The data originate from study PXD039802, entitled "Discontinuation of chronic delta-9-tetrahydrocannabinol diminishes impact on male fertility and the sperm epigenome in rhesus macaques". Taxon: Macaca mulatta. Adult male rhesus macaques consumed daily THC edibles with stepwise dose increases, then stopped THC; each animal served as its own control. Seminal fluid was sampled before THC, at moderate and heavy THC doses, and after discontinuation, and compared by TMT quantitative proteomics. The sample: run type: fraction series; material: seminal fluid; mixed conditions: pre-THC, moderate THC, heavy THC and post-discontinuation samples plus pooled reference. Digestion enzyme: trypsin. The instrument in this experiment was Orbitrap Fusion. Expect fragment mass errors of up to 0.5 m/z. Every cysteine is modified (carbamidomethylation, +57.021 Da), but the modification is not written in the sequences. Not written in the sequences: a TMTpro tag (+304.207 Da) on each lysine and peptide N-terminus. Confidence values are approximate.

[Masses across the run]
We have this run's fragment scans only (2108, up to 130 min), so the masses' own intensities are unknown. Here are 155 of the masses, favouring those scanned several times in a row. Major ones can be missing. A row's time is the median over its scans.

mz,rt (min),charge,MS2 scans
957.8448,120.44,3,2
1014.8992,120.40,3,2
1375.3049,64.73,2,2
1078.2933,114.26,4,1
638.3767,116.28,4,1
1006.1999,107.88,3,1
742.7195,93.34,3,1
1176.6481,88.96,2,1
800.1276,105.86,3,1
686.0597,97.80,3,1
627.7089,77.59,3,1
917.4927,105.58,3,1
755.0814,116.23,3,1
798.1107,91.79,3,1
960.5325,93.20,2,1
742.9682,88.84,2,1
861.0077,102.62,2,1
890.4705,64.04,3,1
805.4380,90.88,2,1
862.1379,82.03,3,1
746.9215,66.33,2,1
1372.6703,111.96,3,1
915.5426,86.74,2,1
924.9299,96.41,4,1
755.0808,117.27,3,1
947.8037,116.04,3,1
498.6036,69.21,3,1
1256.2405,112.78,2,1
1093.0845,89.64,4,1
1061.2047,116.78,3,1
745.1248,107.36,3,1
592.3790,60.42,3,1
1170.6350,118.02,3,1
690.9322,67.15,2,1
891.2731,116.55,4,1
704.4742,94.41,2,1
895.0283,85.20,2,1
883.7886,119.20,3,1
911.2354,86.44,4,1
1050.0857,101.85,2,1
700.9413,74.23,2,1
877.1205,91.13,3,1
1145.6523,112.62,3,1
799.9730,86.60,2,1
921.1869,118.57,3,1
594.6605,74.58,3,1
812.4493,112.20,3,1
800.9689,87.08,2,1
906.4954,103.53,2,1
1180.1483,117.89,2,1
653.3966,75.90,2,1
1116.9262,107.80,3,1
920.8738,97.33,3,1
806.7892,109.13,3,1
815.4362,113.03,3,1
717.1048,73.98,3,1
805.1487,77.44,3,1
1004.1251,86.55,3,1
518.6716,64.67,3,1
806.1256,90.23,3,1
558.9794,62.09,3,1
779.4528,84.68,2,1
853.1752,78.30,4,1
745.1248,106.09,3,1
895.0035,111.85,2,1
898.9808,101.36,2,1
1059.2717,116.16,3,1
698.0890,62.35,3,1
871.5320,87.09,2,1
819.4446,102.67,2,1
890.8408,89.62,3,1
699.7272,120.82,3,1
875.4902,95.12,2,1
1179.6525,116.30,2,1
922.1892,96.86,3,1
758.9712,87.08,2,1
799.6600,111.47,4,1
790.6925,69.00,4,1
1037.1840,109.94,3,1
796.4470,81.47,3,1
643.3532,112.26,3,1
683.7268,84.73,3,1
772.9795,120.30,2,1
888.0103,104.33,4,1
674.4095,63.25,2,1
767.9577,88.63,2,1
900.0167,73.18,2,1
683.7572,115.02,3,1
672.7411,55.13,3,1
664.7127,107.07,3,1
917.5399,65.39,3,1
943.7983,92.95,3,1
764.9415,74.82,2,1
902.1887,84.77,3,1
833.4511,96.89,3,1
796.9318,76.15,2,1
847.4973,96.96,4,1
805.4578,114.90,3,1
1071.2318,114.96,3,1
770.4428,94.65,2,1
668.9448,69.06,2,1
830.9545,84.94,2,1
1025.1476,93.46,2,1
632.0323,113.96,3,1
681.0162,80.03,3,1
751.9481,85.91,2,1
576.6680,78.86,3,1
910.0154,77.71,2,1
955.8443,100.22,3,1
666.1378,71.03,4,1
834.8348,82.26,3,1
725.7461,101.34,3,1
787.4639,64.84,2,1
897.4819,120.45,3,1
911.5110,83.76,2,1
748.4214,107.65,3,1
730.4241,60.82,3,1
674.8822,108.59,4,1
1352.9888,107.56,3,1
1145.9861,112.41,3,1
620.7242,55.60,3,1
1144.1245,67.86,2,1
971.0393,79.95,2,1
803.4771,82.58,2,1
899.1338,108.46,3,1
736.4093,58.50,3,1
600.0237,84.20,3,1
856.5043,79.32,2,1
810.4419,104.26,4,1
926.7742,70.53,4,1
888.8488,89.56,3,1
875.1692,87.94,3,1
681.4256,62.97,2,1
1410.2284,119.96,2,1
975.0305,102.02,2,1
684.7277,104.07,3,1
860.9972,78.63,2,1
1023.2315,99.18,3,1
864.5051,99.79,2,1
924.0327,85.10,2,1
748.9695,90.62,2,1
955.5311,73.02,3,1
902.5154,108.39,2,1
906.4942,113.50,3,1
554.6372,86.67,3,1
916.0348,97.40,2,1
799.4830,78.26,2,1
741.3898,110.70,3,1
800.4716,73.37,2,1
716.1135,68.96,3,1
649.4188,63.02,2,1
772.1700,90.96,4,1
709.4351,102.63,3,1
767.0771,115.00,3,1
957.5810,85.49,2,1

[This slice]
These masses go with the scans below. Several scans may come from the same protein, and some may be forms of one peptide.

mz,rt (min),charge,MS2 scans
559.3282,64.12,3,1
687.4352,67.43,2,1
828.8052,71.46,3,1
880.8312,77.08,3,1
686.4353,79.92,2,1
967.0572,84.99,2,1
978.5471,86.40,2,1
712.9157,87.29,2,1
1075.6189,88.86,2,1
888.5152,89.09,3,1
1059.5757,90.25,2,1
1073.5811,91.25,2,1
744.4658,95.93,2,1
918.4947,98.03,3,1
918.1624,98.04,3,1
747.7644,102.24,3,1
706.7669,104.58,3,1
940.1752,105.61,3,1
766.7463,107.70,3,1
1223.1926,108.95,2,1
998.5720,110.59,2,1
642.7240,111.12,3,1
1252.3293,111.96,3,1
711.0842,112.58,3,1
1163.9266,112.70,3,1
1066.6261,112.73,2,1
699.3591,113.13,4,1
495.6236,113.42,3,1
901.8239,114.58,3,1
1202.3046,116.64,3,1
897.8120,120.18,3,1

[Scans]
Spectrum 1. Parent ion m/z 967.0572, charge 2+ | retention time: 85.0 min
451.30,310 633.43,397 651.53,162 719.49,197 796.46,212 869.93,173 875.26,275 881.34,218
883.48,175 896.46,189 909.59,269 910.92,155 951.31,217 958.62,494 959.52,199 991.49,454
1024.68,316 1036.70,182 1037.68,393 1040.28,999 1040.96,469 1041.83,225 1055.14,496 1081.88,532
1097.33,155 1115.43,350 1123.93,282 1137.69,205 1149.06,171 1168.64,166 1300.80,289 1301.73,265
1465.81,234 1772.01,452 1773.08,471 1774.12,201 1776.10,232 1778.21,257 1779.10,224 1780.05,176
Peptide matches:
  NTLYLQMNSLK, very strong, 99%
Protein: Immunoglobulin heavy variable 3-15 (A0A5F8APD5)
Assignments:
451.30 → y1 +K
651.53 → y3 +SL
896.46 → y5 +MN
1024.68 → y6 +Q
1137.69 → y7 +L
1300.80 → y8 +Y
633.43 → b3 +NTL
796.46 → b4 +Y
909.59 → b5 +L
1037.68 → b6 +Q
1168.64 → b7 +M
1465.81 → b10-17
1301.73 → y8 iso1

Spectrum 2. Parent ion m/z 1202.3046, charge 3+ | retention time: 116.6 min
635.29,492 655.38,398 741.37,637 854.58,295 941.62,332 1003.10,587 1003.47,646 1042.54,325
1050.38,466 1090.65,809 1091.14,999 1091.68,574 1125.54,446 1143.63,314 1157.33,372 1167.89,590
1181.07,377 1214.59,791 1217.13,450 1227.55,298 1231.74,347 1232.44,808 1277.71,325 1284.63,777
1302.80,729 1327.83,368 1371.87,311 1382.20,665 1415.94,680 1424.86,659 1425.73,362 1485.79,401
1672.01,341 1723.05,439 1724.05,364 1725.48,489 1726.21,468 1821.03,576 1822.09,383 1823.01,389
Peptide matches: unassigned

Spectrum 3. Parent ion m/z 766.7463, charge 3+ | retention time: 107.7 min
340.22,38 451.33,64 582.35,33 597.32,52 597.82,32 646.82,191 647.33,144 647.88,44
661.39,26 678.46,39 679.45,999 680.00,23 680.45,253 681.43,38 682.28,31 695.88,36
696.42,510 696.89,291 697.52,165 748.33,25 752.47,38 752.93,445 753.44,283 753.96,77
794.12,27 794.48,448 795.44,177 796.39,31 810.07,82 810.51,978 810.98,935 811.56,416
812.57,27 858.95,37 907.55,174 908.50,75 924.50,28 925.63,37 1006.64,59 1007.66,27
Peptide matches:
  AHFDTWMVVLDPMK, very strong, 99%
Protein: Sialate O-acetylesterase (EGK_07044, G7NCV8)
Assignments:
451.33 → y1 +K
582.35 → y2 +M
679.45 → y3 +P
340.22 → y3^2
794.48 → y4 +D
907.55 → y5 +L
1006.64 → y6 +V
597.32 → b7^2
646.82 → b8^2 +V
696.42 → b9^2 +V
752.93 → b10^2 +L
810.51 → b11^2 +D
858.95 → b12^2 +P
924.50 → b13^2 +M
661.39 → y3-18
795.44 → y4 iso1
908.50 → y5 iso1
1007.66 → y6 iso1

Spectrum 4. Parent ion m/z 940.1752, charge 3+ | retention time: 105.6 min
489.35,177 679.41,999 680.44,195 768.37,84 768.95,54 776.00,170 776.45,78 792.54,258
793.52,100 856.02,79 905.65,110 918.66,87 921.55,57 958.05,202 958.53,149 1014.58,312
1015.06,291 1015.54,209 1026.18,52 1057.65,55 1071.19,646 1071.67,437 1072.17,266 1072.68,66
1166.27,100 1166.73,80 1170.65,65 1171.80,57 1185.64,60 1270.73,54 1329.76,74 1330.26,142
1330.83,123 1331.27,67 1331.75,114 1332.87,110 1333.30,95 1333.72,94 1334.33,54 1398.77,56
Peptide matches:
  FIIEGM(+15.99)EEAGSVALEELVEK at M+1, weak, 60%
  something unlisted, weak, 40%
Protein: Carnosine dipeptidase 1 (CNDP1, A0A1D5RC16), if the peptide is right
Assignments:
679.41 → y3 +VEK
921.55 → y5 +EL
792.54 → y4 or b12^2
680.44 → y3 iso1

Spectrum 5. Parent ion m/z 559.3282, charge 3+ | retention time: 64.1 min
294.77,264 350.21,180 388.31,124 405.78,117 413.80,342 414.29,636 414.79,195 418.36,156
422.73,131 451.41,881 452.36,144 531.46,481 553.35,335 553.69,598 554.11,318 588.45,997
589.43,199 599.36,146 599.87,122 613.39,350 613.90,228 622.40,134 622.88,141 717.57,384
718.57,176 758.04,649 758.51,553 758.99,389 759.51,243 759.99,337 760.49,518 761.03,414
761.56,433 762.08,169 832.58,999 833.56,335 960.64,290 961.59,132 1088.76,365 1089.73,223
Peptide matches:
  LLWDQQHK, very strong, 99%
Protein: Plasma protease C1 inhibitor (SERPING1, F7F4G6)
Assignments:
451.41 → y1 +K
588.45 → y2 +H
294.77 → y2^2
422.73 → y4^2 +QQ
418.36 → b1 +L
531.46 → b2 +L
717.57 → b3 +W
832.58 → b4 +D
960.64 → b5 +Q
1088.76 → b6 +Q
613.39 → b7^2 +H
553.69 → p-18^3
452.36 → y1 iso1
589.43 → y2 iso1
718.57 → b3 iso1
833.56 → b4 iso1
961.59 → b5 iso1
1089.73 → b6 iso1

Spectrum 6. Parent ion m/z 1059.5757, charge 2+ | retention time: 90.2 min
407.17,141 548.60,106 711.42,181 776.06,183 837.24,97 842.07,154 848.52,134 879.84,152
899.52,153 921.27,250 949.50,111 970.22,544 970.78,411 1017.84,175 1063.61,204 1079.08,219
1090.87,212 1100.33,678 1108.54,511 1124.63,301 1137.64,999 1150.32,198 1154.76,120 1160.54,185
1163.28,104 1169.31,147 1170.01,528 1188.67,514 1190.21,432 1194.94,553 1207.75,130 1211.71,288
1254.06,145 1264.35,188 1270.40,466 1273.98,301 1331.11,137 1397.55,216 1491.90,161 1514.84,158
Peptide matches:
  VTTNQDMLSIMEK, strong, 90%
Protein: Plasma protease C1 inhibitor (SERPING1, F7F4G6)
Assignments:
711.42 → y3 +MEK
1270.40 → y8
848.52 → b5
1207.75 → b8 +DML

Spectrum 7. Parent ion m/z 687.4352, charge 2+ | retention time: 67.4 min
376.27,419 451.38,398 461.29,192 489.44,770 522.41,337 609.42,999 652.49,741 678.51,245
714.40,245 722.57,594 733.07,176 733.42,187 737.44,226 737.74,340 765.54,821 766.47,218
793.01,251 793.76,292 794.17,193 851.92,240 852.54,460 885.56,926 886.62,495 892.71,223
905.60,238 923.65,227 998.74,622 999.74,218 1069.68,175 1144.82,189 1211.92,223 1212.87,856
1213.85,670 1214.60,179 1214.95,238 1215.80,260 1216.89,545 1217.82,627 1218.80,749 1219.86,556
Peptide matches:
  AIYLSAK, very strong, 99%
Protein: Plasma protease C1 inhibitor (SERPING1, F7F4G6)
Assignments:
451.38 → y1 +K
522.41 → y2 +A
609.42 → y3 +S
722.57 → y4 +L
885.56 → y5 +Y
998.74 → y6 +I
376.27 → b1 +A
489.44 → b2 +I
652.49 → b3 +Y
765.54 → b4 +L
852.54 → b5 +S
923.65 → b6 +A
905.60 → b6-18
461.29 → a2
678.51 → p-18^2
766.47 → b4 iso1
886.62 → y5 iso1
999.74 → y6 iso1

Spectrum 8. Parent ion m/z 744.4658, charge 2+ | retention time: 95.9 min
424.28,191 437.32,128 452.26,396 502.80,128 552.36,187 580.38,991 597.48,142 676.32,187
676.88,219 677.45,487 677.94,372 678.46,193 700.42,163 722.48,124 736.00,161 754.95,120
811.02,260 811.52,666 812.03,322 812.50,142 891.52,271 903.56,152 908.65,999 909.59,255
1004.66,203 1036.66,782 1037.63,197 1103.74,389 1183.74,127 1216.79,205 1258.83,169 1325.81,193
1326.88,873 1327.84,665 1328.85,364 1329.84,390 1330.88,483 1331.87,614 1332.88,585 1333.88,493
Peptide matches:
  FQPTLLVLPR, very strong, 99%
Protein: Plasma protease C1 inhibitor (SERPING1, F7F4G6)
Assignments:
597.48 → y5
811.52 → y7 +TL
908.65 → y8 +P
1036.66 → y9 +Q
452.26 → b1 +F
580.38 → b2 +Q
677.45 → b3 +P
891.52 → b5 +TL
1004.66 → b6 +L
1103.74 → b7 +V
1216.79 → b8 +L
424.28 → a1
552.36 → a2
909.59 → y8 iso1
1037.63 → y9 iso1

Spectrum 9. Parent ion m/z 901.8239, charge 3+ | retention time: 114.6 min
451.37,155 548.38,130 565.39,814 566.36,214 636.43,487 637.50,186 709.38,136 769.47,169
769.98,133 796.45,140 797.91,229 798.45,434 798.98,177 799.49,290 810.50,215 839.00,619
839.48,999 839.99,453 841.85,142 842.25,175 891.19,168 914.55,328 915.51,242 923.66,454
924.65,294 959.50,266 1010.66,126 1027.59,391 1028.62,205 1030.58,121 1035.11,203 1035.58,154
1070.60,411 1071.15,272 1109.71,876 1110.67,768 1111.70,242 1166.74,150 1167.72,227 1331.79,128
Peptide matches:
  YQLTLWGPEGNILDYANK, very strong, 99%
Protein: Alpha-N-acetylglucosaminidase (NAGLU, A0A5F8AMJ9)
Assignments:
451.37 → y1 +K
565.39 → y2 +N
636.43 → y3 +A
799.49 → y4 +Y
914.55 → y5 +D
1027.59 → y6 +L
769.47 → y11^2
797.91 → y12^2 +G
891.19 → y13^2 +W
709.38 → b3 +YQL
810.50 → b4 +T
923.66 → b5 +L
1109.71 → b6 +W
1166.74 → b7 +G
839.00 → b12^2
548.38 → y2-17
1010.66 → y6-17
566.36 → y2 iso1
637.50 → y3 iso1
915.51 → y5 iso1
924.65 → b5 iso1
1028.62 → y6 iso1
1110.67 → b6 iso1

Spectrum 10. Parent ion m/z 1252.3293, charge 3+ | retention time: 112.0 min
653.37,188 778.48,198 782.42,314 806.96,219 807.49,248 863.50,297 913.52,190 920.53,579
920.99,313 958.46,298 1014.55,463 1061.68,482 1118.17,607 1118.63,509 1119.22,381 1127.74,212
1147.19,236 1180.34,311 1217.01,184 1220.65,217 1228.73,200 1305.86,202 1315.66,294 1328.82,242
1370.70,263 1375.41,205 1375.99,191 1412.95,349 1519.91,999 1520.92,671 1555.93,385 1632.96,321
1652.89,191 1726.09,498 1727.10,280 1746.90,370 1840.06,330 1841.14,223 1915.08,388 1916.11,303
Peptide matches:
  FQEHLQLQNLGINPANIGFSTLTMESDK at M+1, weak, 40%
  FQEHLQLQNLGINPAN(+0.98)IGFSTLTMESDK, very weak, 35%
  FQEHLQLQNLGIN(+0.98)PANIGFSTLTMESDK, very weak, 10%
  something unlisted, very weak, 15%
Protein: Clathrin heavy chain (CLTC, I0FP57)
Assignments under the best match:
653.37 → y3 +SDK
782.42 → y4 +E
913.52 → y5 +M
1014.55 → y6 +T
1127.74 → y7 +L
1228.73 → y8 +T
1315.66 → y9 +S
1519.91 → y11 +GF
1632.96 → y12 +I
1746.90 → y13 +N
1915.08 → y15 +PA
958.46 → y15^2
1328.82 → b8
1555.93 → b10 +NL
778.48 → b10^2
806.96 → b11^2 +G
1726.09 → b12 +I
863.50 → b12^2
1840.06 → b13 +N
920.53 → b13^2
1061.68 → b16^2 +PAN
1118.17 → b17^2 +I
1220.65 → b19^2 +GF
1370.70 → b22^2 +STL
1520.92 → y11 iso1
1727.10 → b12 iso1
1841.14 → b13 iso1
1916.11 → y15 iso1

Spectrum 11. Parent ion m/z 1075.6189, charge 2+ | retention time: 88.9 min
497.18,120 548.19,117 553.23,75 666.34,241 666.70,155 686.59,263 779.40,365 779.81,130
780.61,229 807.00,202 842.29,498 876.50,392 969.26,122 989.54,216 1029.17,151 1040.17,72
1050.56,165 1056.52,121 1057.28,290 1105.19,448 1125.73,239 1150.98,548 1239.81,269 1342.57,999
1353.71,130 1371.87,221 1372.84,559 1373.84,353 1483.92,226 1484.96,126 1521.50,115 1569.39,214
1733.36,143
Peptide matches:
  FTLLPPTSPGDTAPK, strong, 90%
Protein: Mannosyl-oligosaccharide glucosidase (MOGS, I0FIG4)
Assignments:
548.19 → y2 +PK
989.54 → y7
1371.87 → y11
686.59 → y11^2
553.23 → b2 +FT
666.34 → b3 +L
779.40 → b4 +L
876.50 → b5 +P
1353.71 → y11-18
1056.52 → b7-18

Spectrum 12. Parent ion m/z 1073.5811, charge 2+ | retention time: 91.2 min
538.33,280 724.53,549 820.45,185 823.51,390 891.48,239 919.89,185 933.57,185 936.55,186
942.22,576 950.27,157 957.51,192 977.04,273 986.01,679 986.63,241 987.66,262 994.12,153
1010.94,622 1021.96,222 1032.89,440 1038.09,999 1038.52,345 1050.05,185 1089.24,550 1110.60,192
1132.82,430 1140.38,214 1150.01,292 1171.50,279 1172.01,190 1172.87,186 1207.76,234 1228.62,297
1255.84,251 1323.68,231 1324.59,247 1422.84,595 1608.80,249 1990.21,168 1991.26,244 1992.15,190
Peptide matches:
  AGCQVASTMLVWSK, strong, 90%
Protein: Sialidase-1 (NEU1, H9Z9A1)
Assignments:
538.33 → y2 +SK
724.53 → y3 +W
823.51 → y4 +V
936.55 → y5 +L
1255.84 → y8 +STM
820.45 → b5
891.48 → b6 +A
1323.68 → b10
1422.84 → b11 +V
1608.80 → b12 +W

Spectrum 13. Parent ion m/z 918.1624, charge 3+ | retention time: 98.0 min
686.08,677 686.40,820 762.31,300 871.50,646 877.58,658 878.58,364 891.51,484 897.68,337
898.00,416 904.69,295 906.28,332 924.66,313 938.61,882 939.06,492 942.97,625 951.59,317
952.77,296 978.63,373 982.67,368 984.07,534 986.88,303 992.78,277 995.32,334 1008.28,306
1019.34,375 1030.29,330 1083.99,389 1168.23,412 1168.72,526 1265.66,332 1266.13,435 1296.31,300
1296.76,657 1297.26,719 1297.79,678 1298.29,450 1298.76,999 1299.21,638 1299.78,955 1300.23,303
Peptide matches:
  IMGGVDAEEGKWPWQVSVR, weak, 60%
  something unlisted, weak, 40%
Protein: Serine protease 42, pseudo (PRSS42P, A0A1D5RB21), if the peptide is right
Assignments:
871.50 → y7
938.61 → y13^2
1168.23 → y18^2
762.31 → b5
877.58 → b6 +D
878.58 → b6 iso1

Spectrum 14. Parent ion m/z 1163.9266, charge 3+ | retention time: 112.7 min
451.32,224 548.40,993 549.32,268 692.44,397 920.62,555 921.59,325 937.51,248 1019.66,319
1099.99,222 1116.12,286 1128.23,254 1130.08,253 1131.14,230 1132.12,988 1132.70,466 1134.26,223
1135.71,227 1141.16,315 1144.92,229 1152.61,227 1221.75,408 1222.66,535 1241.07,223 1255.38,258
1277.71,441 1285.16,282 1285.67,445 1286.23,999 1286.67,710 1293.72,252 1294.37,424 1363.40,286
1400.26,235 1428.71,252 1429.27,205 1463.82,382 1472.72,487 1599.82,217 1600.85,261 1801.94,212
Peptide matches:
  QGNFNAWVAGSYSNDQWLQVDLGSPK, strong, 90%
Protein: Lactadherin isoform a (MFGE8, G7MYS0)
Assignments:
451.32 → y1 +K
548.40 → y2 +P
692.44 → y4 +GS
920.62 → y6 +DL
1019.66 → y7 +V
1099.99 → y17^2
1277.71 → y20^2 +WVA
1221.75 → b8
1599.82 → b12
1285.67 → b20^2
549.32 → y2 iso1
921.59 → y6 iso1
1600.85 → b12 iso1

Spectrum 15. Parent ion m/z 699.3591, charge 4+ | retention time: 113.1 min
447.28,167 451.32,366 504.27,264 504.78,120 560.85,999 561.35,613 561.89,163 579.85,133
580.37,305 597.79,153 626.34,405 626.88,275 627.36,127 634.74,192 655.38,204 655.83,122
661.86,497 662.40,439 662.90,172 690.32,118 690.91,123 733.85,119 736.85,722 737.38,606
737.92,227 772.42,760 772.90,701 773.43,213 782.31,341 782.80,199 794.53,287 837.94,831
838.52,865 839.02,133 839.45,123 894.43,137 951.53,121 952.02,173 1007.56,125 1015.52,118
Peptide matches:
  NLDFVNLMAYDFHGSWEK, very strong, 99%
Protein: Chitotriosidase-1 (CHIT1, F7E1Y2)
Assignments:
451.32 → y1 +K
580.37 → y2 +E
597.79 → y7^2
655.38 → y8^2 +D
736.85 → y9^2 +Y
772.42 → y10^2 +A
837.94 → y11^2 +M
894.43 → y12^2 +L
951.53 → y13^2 +N
794.53 → b4
1007.56 → b6 +VN
661.86 → b9^2 +LMA
504.27 → a2 or b6^2

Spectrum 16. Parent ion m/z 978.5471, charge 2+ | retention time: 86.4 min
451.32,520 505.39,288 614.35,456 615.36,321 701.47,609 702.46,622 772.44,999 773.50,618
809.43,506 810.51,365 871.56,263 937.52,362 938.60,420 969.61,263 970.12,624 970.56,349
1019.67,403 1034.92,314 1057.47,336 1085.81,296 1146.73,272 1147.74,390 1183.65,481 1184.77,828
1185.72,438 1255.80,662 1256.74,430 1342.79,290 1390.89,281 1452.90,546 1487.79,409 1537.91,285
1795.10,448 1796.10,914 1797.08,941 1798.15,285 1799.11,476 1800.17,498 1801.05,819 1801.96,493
Peptide matches:
  NFGSVQ(+0.98)FVASYK, weak, 50%
  N(+0.98)FGSVQFVASYK, very weak, 5%
  something unlisted, weak, 45%
Too few site-determining ions to place the modification firmly.
Protein: Lactadherin isoform a (MFGE8, G7MYS0), if the peptide is right
Assignments under the best match:
451.32 → y1 +K
614.35 → y2 +Y
701.47 → y3 +S
772.44 → y4 +A
871.56 → y5 +V
1147.74 → y7 +Q(+0.98)F
1390.89 → y10 +GSV
1537.91 → y11 +F
809.43 → b5
938.60 → b6 +Q(+0.98)
1085.81 → b7 +F
1184.77 → b8 +V
1255.80 → b9 +A
1342.79 → b10 +S
1487.79 → b11-18
969.61 → p-18^2
773.50 → y4 iso1
1185.72 → b8 iso1
1256.74 → b9 iso1

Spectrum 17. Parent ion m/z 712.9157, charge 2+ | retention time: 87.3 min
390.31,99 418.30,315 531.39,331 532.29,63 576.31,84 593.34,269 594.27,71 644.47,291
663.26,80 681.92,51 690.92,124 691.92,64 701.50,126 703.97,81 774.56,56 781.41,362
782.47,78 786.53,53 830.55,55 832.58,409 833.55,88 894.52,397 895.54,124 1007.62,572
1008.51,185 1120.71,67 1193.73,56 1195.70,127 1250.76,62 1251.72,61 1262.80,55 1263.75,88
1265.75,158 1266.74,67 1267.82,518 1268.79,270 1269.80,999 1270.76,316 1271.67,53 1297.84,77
Peptide matches:
  LILGMPTYGR, very strong, 99%
Protein: Chitotriosidase-1 (CHIT1, F7E1Y2)
Assignments:
593.34 → y5
781.41 → y7 +GM
894.52 → y8 +L
1007.62 → y9 +I
418.30 → b1 +L
531.39 → b2 +I
644.47 → b3 +L
701.50 → b4 +G
832.58 → b5 +M
1193.73 → b8 +PTY
1250.76 → b9 +G
576.31 → y5-17
390.31 → a1
703.97 → p-18^2
532.29 → b2 iso1
594.27 → y5 iso1
782.47 → y7 iso1
833.55 → b5 iso1
895.54 → y8 iso1
1008.51 → y9 iso1
1251.72 → b9 iso1

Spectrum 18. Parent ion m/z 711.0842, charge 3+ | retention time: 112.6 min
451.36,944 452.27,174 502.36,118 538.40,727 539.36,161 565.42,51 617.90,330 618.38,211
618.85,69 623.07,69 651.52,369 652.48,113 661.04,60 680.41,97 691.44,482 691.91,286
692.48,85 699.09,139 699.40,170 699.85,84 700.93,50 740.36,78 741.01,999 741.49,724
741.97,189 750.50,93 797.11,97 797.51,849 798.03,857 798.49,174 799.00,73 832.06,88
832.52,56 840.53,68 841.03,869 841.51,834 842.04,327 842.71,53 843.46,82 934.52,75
Peptide matches:
  NVFQLEQAFVLSK, strong, 90%
Protein: Alpha-N-acetylglucosaminidase (NAGLU, A0A5F8AMJ9)
Assignments:
451.36 → y1 +K
538.40 → y2 +S
651.52 → y3 +L
750.50 → y4 +V
617.90 → b8^2
691.44 → b9^2 +F
741.01 → b10^2 +V
797.51 → b11^2 +L
841.03 → b12^2 +S
661.04 → y9-18^2
832.06 → b12-18^2
452.27 → y1 iso1
539.36 → y2 iso1
652.48 → y3 iso1

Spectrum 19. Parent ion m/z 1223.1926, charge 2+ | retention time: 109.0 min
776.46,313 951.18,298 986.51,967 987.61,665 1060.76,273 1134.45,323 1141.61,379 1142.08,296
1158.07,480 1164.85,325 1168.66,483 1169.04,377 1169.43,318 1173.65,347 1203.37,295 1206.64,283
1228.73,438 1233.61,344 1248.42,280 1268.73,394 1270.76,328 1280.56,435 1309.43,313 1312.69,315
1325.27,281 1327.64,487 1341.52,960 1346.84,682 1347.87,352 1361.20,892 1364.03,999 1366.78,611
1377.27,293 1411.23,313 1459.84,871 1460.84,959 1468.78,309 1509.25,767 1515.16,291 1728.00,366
Peptide matches:
  TLSLSGNQLGALPLQLCSLR, weak, 60%
  something unlisted, weak, 40%
Protein: Leucine-rich repeat-containing protein 57 (LRRC57, F7G5L7), if the peptide is right
Assignments:
776.46 → y6
986.51 → y8 +PL
1468.78 → y13
1346.84 → b11
1459.84 → b12 +L
987.61 → y8 iso1
1347.87 → b11 iso1
1460.84 → b12 iso1

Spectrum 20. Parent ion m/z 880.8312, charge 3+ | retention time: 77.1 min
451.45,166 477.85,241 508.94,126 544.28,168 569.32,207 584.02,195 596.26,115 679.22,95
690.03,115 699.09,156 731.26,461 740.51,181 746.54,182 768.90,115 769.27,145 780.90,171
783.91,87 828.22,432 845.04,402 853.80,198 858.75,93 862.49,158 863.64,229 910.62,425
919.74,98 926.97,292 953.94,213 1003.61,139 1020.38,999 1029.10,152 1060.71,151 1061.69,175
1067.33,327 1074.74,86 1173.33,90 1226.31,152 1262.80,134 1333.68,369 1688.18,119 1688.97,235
Peptide matches:
  KTDPSLGATSASFNFGK, very strong, 99%
Protein: Nuclear pore complex protein Nup50 (NUP50, F6YDF5)
Assignments:
451.45 → y1 +K
1003.61 → y6
1074.74 → y7 +A
1262.80 → y9 +TS
1333.68 → y10 +A
1688.18 → y14
953.94 → b3 +KTD
569.32 → b5^2 +PS
690.03 → b8^2 +LGA
740.51 → b9^2 +T
783.91 → b10^2 +S
1067.33 → b15^2

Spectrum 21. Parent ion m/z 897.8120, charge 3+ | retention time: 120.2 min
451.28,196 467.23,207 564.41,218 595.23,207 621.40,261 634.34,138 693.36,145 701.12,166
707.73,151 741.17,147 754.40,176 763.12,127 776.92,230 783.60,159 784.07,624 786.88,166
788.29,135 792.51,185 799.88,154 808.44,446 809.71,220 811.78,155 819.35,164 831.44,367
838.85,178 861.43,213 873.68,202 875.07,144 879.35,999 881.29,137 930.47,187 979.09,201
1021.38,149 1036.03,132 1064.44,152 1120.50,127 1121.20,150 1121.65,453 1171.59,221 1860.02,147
Peptide matches:
  FELLGCELDGCFNPLGLK at M+1, moderate, 80%
  FELLGCELDGCFN(+0.98)PLGLK, very weak, 5%
Either deamidation, or the instrument picked a heavier isotope.
Protein: Lactadherin isoform a (MFGE8, G7MYS0)
Assignments under the best match:
451.28 → y1 +K
564.41 → y2 +L
621.40 → y3 +G
831.44 → y5 +PL
799.88 → b11^2
873.68 → b12^2 +F
1860.02 → b13 +N
930.47 → b13^2
979.09 → b14^2 +P
1064.44 → b16^2 +LG
1120.50 → b17^2 or y17^2

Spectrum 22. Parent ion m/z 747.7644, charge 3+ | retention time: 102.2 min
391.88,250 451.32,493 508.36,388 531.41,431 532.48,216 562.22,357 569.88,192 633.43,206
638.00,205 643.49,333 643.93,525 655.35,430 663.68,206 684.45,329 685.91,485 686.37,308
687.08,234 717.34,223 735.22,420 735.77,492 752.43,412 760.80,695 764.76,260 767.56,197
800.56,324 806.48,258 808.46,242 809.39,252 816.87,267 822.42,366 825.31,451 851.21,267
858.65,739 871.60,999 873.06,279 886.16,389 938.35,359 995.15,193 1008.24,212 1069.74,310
Peptide matches:
  LLPATAPTSFEGPFGK, very strong, 99%
Protein: Arrestin domain-containing protein 1 (ARRDC1, H9ZFD9)
Assignments:
451.32 → y1 +K
508.36 → y2 +G
655.35 → y3 +F
752.43 → y4 +P
809.39 → y5 +G
685.91 → y10^2
531.41 → b2 +LL
800.56 → b5 +PAT
871.60 → b6 +A
1069.74 → b8 +PT
717.34 → b11^2 +SFE
569.88 → b9-18^2
643.49 → b10-18^2
858.65 → b14-18^2

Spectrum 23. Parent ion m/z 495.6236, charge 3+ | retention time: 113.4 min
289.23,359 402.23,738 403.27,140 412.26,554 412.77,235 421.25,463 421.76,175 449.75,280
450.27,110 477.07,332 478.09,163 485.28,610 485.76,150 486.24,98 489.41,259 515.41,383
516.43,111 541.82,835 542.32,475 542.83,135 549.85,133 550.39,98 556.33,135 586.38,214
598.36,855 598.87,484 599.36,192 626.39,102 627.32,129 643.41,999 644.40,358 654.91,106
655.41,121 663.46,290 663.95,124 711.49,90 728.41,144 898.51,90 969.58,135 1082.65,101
Peptide matches:
  VLPNGSAGVPNR, very weak, 35%
  HGEVILENIR at M+1, very weak, 20%
  something unlisted, weak, 45%
Different peptides fit this precursor.
Protein: Klotho (KL, F7HNR5), if the peptide is right
Assignments under the best match:
289.23 → y2 +NR
485.28 → y4 +VP
542.32 → y5 +G
728.41 → b4
550.39 → b9^2
598.87 → b10^2 +P
711.49 → b4-17
489.41 → a2
586.38 → a3

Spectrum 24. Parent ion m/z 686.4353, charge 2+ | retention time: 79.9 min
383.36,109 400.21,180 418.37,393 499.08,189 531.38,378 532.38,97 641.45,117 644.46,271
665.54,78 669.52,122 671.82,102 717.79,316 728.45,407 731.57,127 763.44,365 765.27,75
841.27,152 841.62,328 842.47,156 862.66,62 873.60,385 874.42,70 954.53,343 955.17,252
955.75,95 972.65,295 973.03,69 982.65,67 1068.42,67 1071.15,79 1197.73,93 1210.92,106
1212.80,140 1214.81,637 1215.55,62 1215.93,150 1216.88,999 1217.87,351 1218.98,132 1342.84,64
Peptide matches:
  LLLSAAVPAGR, very strong, 99%
Protein: Chitotriosidase-1 (CHIT1, F7E1Y2)
Assignments:
400.21 → y4
641.45 → y7 +AAV
728.45 → y8 +S
841.62 → y9 +L
954.53 → y10 +L
418.37 → b1 +L
531.38 → b2 +L
644.46 → b3 +L
731.57 → b4 +S
873.60 → b6 +AA
972.65 → b7 +V
1197.73 → b10 +PAG
532.38 → b2 iso1
842.47 → y9 iso1
874.42 → b6 iso1

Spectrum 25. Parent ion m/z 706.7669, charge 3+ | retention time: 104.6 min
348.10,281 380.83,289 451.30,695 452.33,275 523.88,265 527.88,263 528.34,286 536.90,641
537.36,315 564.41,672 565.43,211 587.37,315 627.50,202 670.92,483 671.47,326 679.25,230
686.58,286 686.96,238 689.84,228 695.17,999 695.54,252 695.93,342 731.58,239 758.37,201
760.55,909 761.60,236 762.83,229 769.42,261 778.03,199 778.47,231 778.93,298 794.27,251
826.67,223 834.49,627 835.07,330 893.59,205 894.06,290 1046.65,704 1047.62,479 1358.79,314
Peptide matches:
  LVWIETPTNPVLK, strong, 90%
Protein: Cystathionine gamma-lyase (CTH, A0A1D5QLN0)
Assignments:
451.30 → y1 +K
564.41 → y2 +L
760.55 → y4 +PV
380.83 → y4^2
536.90 → y7^2 +PTN
587.37 → y8^2 +T
1046.65 → b6
523.88 → b6^2
1358.79 → b9 +PTN
778.03 → b11^2 +PV
834.49 → b12^2 +L
527.88 → y7-18^2
670.92 → b9-18^2
769.42 → b11-18^2 or b11-17^2
452.33 → y1 iso1
565.43 → y2 iso1
761.60 → y4 iso1
1047.62 → b6 iso1

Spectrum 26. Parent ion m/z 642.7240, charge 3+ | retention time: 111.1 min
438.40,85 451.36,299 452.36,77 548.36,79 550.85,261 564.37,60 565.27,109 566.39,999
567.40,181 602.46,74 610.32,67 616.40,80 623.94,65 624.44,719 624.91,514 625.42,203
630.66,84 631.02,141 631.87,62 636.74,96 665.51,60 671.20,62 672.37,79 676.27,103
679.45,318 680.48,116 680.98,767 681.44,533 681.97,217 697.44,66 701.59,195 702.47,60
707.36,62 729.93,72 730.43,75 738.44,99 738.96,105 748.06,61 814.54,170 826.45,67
Peptide matches:
  LALVINGDFLDK, very strong, 99%
Protein: Phospholipid-transporting ATPase (ATP8B3, A0A1D5QUF3)
Assignments:
451.36 → y1 +K
566.39 → y2 +D
679.45 → y3 +L
826.45 → y4 +F
602.46 → b3 +LAL
701.59 → b4 +V
814.54 → b5 +I
550.85 → b8^2 +NGD
624.44 → b9^2 +F
680.98 → b10^2 +L
738.44 → b11^2 +D
636.74 → p-18^3
452.36 → y1 iso1
567.40 → y2 iso1
680.48 → y3 iso1
702.47 → b4 iso1

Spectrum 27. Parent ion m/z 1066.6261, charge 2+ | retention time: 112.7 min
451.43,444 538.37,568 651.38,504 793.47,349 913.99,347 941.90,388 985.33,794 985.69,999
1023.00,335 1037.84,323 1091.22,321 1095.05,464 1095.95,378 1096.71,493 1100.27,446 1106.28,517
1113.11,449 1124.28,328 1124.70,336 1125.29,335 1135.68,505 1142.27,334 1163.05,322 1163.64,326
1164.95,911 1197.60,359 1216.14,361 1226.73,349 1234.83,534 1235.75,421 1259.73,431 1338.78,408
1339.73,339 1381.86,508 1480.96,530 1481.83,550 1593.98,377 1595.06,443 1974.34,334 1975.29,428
Peptide matches:
  NVFQLEQAFVLSK at M+1, very strong, 99%
Protein: Alpha-N-acetylglucosaminidase (NAGLU, A0A5F8AMJ9)
Assignments:
451.43 → y1 +K
538.37 → y2 +S
651.38 → y3 +L
1096.71 → y7
1338.78 → y9 +LE
793.47 → b4
1163.64 → b7 +LEQ
1234.83 → b8 +A
1381.86 → b9 +F
1480.96 → b10 +V
1593.98 → b11 +L
1235.75 → b8 iso1
1339.73 → y9 iso1
1481.83 → b10 iso1
1595.06 → b11 iso1

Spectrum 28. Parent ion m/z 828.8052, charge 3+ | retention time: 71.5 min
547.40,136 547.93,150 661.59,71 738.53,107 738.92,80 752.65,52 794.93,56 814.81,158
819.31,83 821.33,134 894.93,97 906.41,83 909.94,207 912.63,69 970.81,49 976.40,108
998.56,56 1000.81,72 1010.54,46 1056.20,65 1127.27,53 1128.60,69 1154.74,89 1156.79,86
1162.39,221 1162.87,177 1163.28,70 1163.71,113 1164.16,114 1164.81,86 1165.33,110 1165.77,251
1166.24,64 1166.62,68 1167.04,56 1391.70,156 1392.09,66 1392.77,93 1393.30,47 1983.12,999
Peptide matches:
  ALATKPGLDTYSLGGGGAAR, strong, 90%
Protein: Alpha-N-acetylglucosaminidase (NAGLU, A0A5F8AMJ9)
Assignments:
1391.70 → y15
912.63 → y16^2 +K
998.56 → y18^2 +AT
661.59 → b4
547.40 → b5^2 +K
738.53 → b9^2
970.81 → b13^2
1056.20 → b16^2 +GGG
1162.87 → a6

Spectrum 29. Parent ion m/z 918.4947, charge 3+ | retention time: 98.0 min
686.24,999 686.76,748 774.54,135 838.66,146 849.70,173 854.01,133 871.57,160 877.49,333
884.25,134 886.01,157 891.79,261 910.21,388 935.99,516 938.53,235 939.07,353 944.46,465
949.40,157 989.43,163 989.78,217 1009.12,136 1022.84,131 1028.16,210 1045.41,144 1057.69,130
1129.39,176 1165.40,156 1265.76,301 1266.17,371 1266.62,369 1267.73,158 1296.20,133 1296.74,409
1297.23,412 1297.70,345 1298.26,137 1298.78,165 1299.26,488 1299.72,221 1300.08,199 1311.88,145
Peptide matches:
  IMGGVDAEEGKWPWQVSVR at M+1, moderate, 65%
  something unlisted, very weak, 35%
Protein: Serine protease 42, pseudo (PRSS42P, A0A1D5RB21), if the peptide is right
Assignments:
774.54 → y6
871.57 → y7 +P
1057.69 → y8 +W
838.66 → y11^2 +EGK
938.53 → y13^2 +AE
1045.41 → y15^2 +VD
877.49 → b6

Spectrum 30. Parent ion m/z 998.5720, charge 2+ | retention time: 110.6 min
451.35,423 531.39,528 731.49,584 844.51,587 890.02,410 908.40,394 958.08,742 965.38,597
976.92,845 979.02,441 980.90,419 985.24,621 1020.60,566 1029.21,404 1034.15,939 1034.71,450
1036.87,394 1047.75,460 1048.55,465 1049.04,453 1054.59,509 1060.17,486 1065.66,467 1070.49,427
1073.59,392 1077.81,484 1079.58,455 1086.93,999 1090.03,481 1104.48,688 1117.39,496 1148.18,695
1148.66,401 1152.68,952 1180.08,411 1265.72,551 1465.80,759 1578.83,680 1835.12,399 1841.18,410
Peptide matches:
  LIAELGSTSITNLGFR, strong, 90%
Protein: FAM3 metabolism regulating signaling molecule C (FAM3C, A0A5K1U705)
Assignments:
1152.68 → y11
1265.72 → y12 +L
1465.80 → y14 +AE
1578.83 → y15 +I
531.39 → b2 +LI
731.49 → b4 +AE
844.51 → b5 +L

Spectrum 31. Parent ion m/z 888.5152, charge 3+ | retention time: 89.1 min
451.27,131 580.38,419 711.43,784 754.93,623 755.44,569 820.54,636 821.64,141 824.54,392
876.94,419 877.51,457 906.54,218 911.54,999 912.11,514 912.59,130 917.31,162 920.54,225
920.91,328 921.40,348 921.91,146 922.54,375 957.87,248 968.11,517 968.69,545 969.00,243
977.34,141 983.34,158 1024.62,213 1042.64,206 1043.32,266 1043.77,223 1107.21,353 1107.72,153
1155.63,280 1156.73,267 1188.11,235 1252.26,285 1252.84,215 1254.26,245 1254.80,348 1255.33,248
Peptide matches:
  IKVTTNQDMLSIMEK, very strong, 99%
Protein: Plasma protease C1 inhibitor (SERPING1, F7F4G6)
Assignments:
451.27 → y1 +K
580.38 → y2 +E
711.43 → y3 +M
824.54 → y4 +I
911.54 → y5 +S
1024.62 → y6 +L
1155.63 → y7 +M
754.93 → b8^2
820.54 → b9^2 +M
877.51 → b10^2 +L
920.91 → b11^2 +S
977.34 → b12^2 +I
1042.64 → b13^2 +M
1107.21 → b14^2 +E
968.11 → b12-18^2

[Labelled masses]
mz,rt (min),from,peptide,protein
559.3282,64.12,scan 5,LLWDQQHK,SERPING1
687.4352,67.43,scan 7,AIYLSAK,SERPING1
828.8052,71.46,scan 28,ALATKPGLDTYSLGGGGAAR,NAGLU
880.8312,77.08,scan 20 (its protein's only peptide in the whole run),KTDPSLGATSASFNFGK,NUP50 (rests on one peptide)
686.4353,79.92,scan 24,LLLSAAVPAGR,CHIT1
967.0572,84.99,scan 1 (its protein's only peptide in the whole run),NTLYLQMNSLK,Immunoglobulin heavy variable 3-15 (A0A5F8APD5) (rests on one peptide)
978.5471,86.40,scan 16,NFGSVQ(+0.98)FVASYK (uncertain),"MFGE8, if the peptide is right"
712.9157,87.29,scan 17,LILGMPTYGR,CHIT1
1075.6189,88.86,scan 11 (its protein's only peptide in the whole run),FTLLPPTSPGDTAPK,MOGS (rests on one peptide)
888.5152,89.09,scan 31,IKVTTNQDMLSIMEK,SERPING1
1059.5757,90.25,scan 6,VTTNQDMLSIMEK,SERPING1
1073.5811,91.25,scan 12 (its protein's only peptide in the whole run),AGCQVASTMLVWSK,NEU1 (rests on one peptide)
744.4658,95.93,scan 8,FQPTLLVLPR,SERPING1
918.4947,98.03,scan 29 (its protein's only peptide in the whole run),IMGGVDAEEGKWPWQVSVR at M+1 (uncertain),"PRSS42P, if the peptide is right (rests on one peptide)"
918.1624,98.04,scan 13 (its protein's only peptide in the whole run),IMGGVDAEEGKWPWQVSVR (uncertain),"PRSS42P, if the peptide is right (rests on one peptide)"
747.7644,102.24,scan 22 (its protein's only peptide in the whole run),LLPATAPTSFEGPFGK,ARRDC1 (rests on one peptide)
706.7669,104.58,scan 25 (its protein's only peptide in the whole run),LVWIETPTNPVLK,CTH (rests on one peptide)
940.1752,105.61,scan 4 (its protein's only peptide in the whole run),FIIEGM(+15.99)EEAGSVALEELVEK at M+1 (uncertain),"CNDP1, if the peptide is right (rests on one peptide)"
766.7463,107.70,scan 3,AHFDTWMVVLDPMK,Sialate O-acetylesterase (G7NCV8)
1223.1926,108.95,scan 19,TLSLSGNQLGALPLQLCSLR (uncertain),"LRRC57, if the peptide is right"
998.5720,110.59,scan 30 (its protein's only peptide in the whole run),LIAELGSTSITNLGFR,FAM3C (rests on one peptide)
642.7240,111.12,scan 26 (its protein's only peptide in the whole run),LALVINGDFLDK,ATP8B3 (rests on one peptide)
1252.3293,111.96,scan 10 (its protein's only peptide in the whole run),FQEHLQLQNLGINPANIGFSTLTMESDK at M+1 (modification uncertain),CLTC (rests on one peptide)
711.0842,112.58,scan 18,NVFQLEQAFVLSK,NAGLU
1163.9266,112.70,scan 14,QGNFNAWVAGSYSNDQWLQVDLGSPK,MFGE8
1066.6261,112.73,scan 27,NVFQLEQAFVLSK at M+1,NAGLU
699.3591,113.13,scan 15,NLDFVNLMAYDFHGSWEK,CHIT1
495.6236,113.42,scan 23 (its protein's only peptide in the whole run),VLPNGSAGVPNR (only a guess),"Klotho (F7HNR5), if the peptide is right (rests on one peptide)"
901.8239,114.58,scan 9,YQLTLWGPEGNILDYANK,NAGLU
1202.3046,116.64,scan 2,unknown,-
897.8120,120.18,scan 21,FELLGCELDGCFNPLGLK at M+1 (uncertain),MFGE8

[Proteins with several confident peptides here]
- Scans 5, 6, 7, 8 and 31: 5 peptides of Plasma protease C1 inhibitor (SERPING1, F7F4G6). These scans cover residues 419-425, 518-542 and 607-614 of its 627 residues.
- Scans 9, 18, 27 and 28: 3 peptides of Alpha-N-acetylglucosaminidase (NAGLU, A0A5F8AMJ9). These scans cover residues 55-74, 644-661 and 700-712 of its 743 residues.
- Scans 14 and 21: 2 peptides of Lactadherin isoform a (MFGE8, G7MYS0). These scans cover residues 220-237 and 272-297 of its 387 residues. Scan 16 may belong here too.
- Scans 15, 17 and 24: 3 peptides of Chitotriosidase-1 (CHIT1, F7E1Y2). These scans cover residues 193-203, 218-235 and 275-284 of its 481 residues.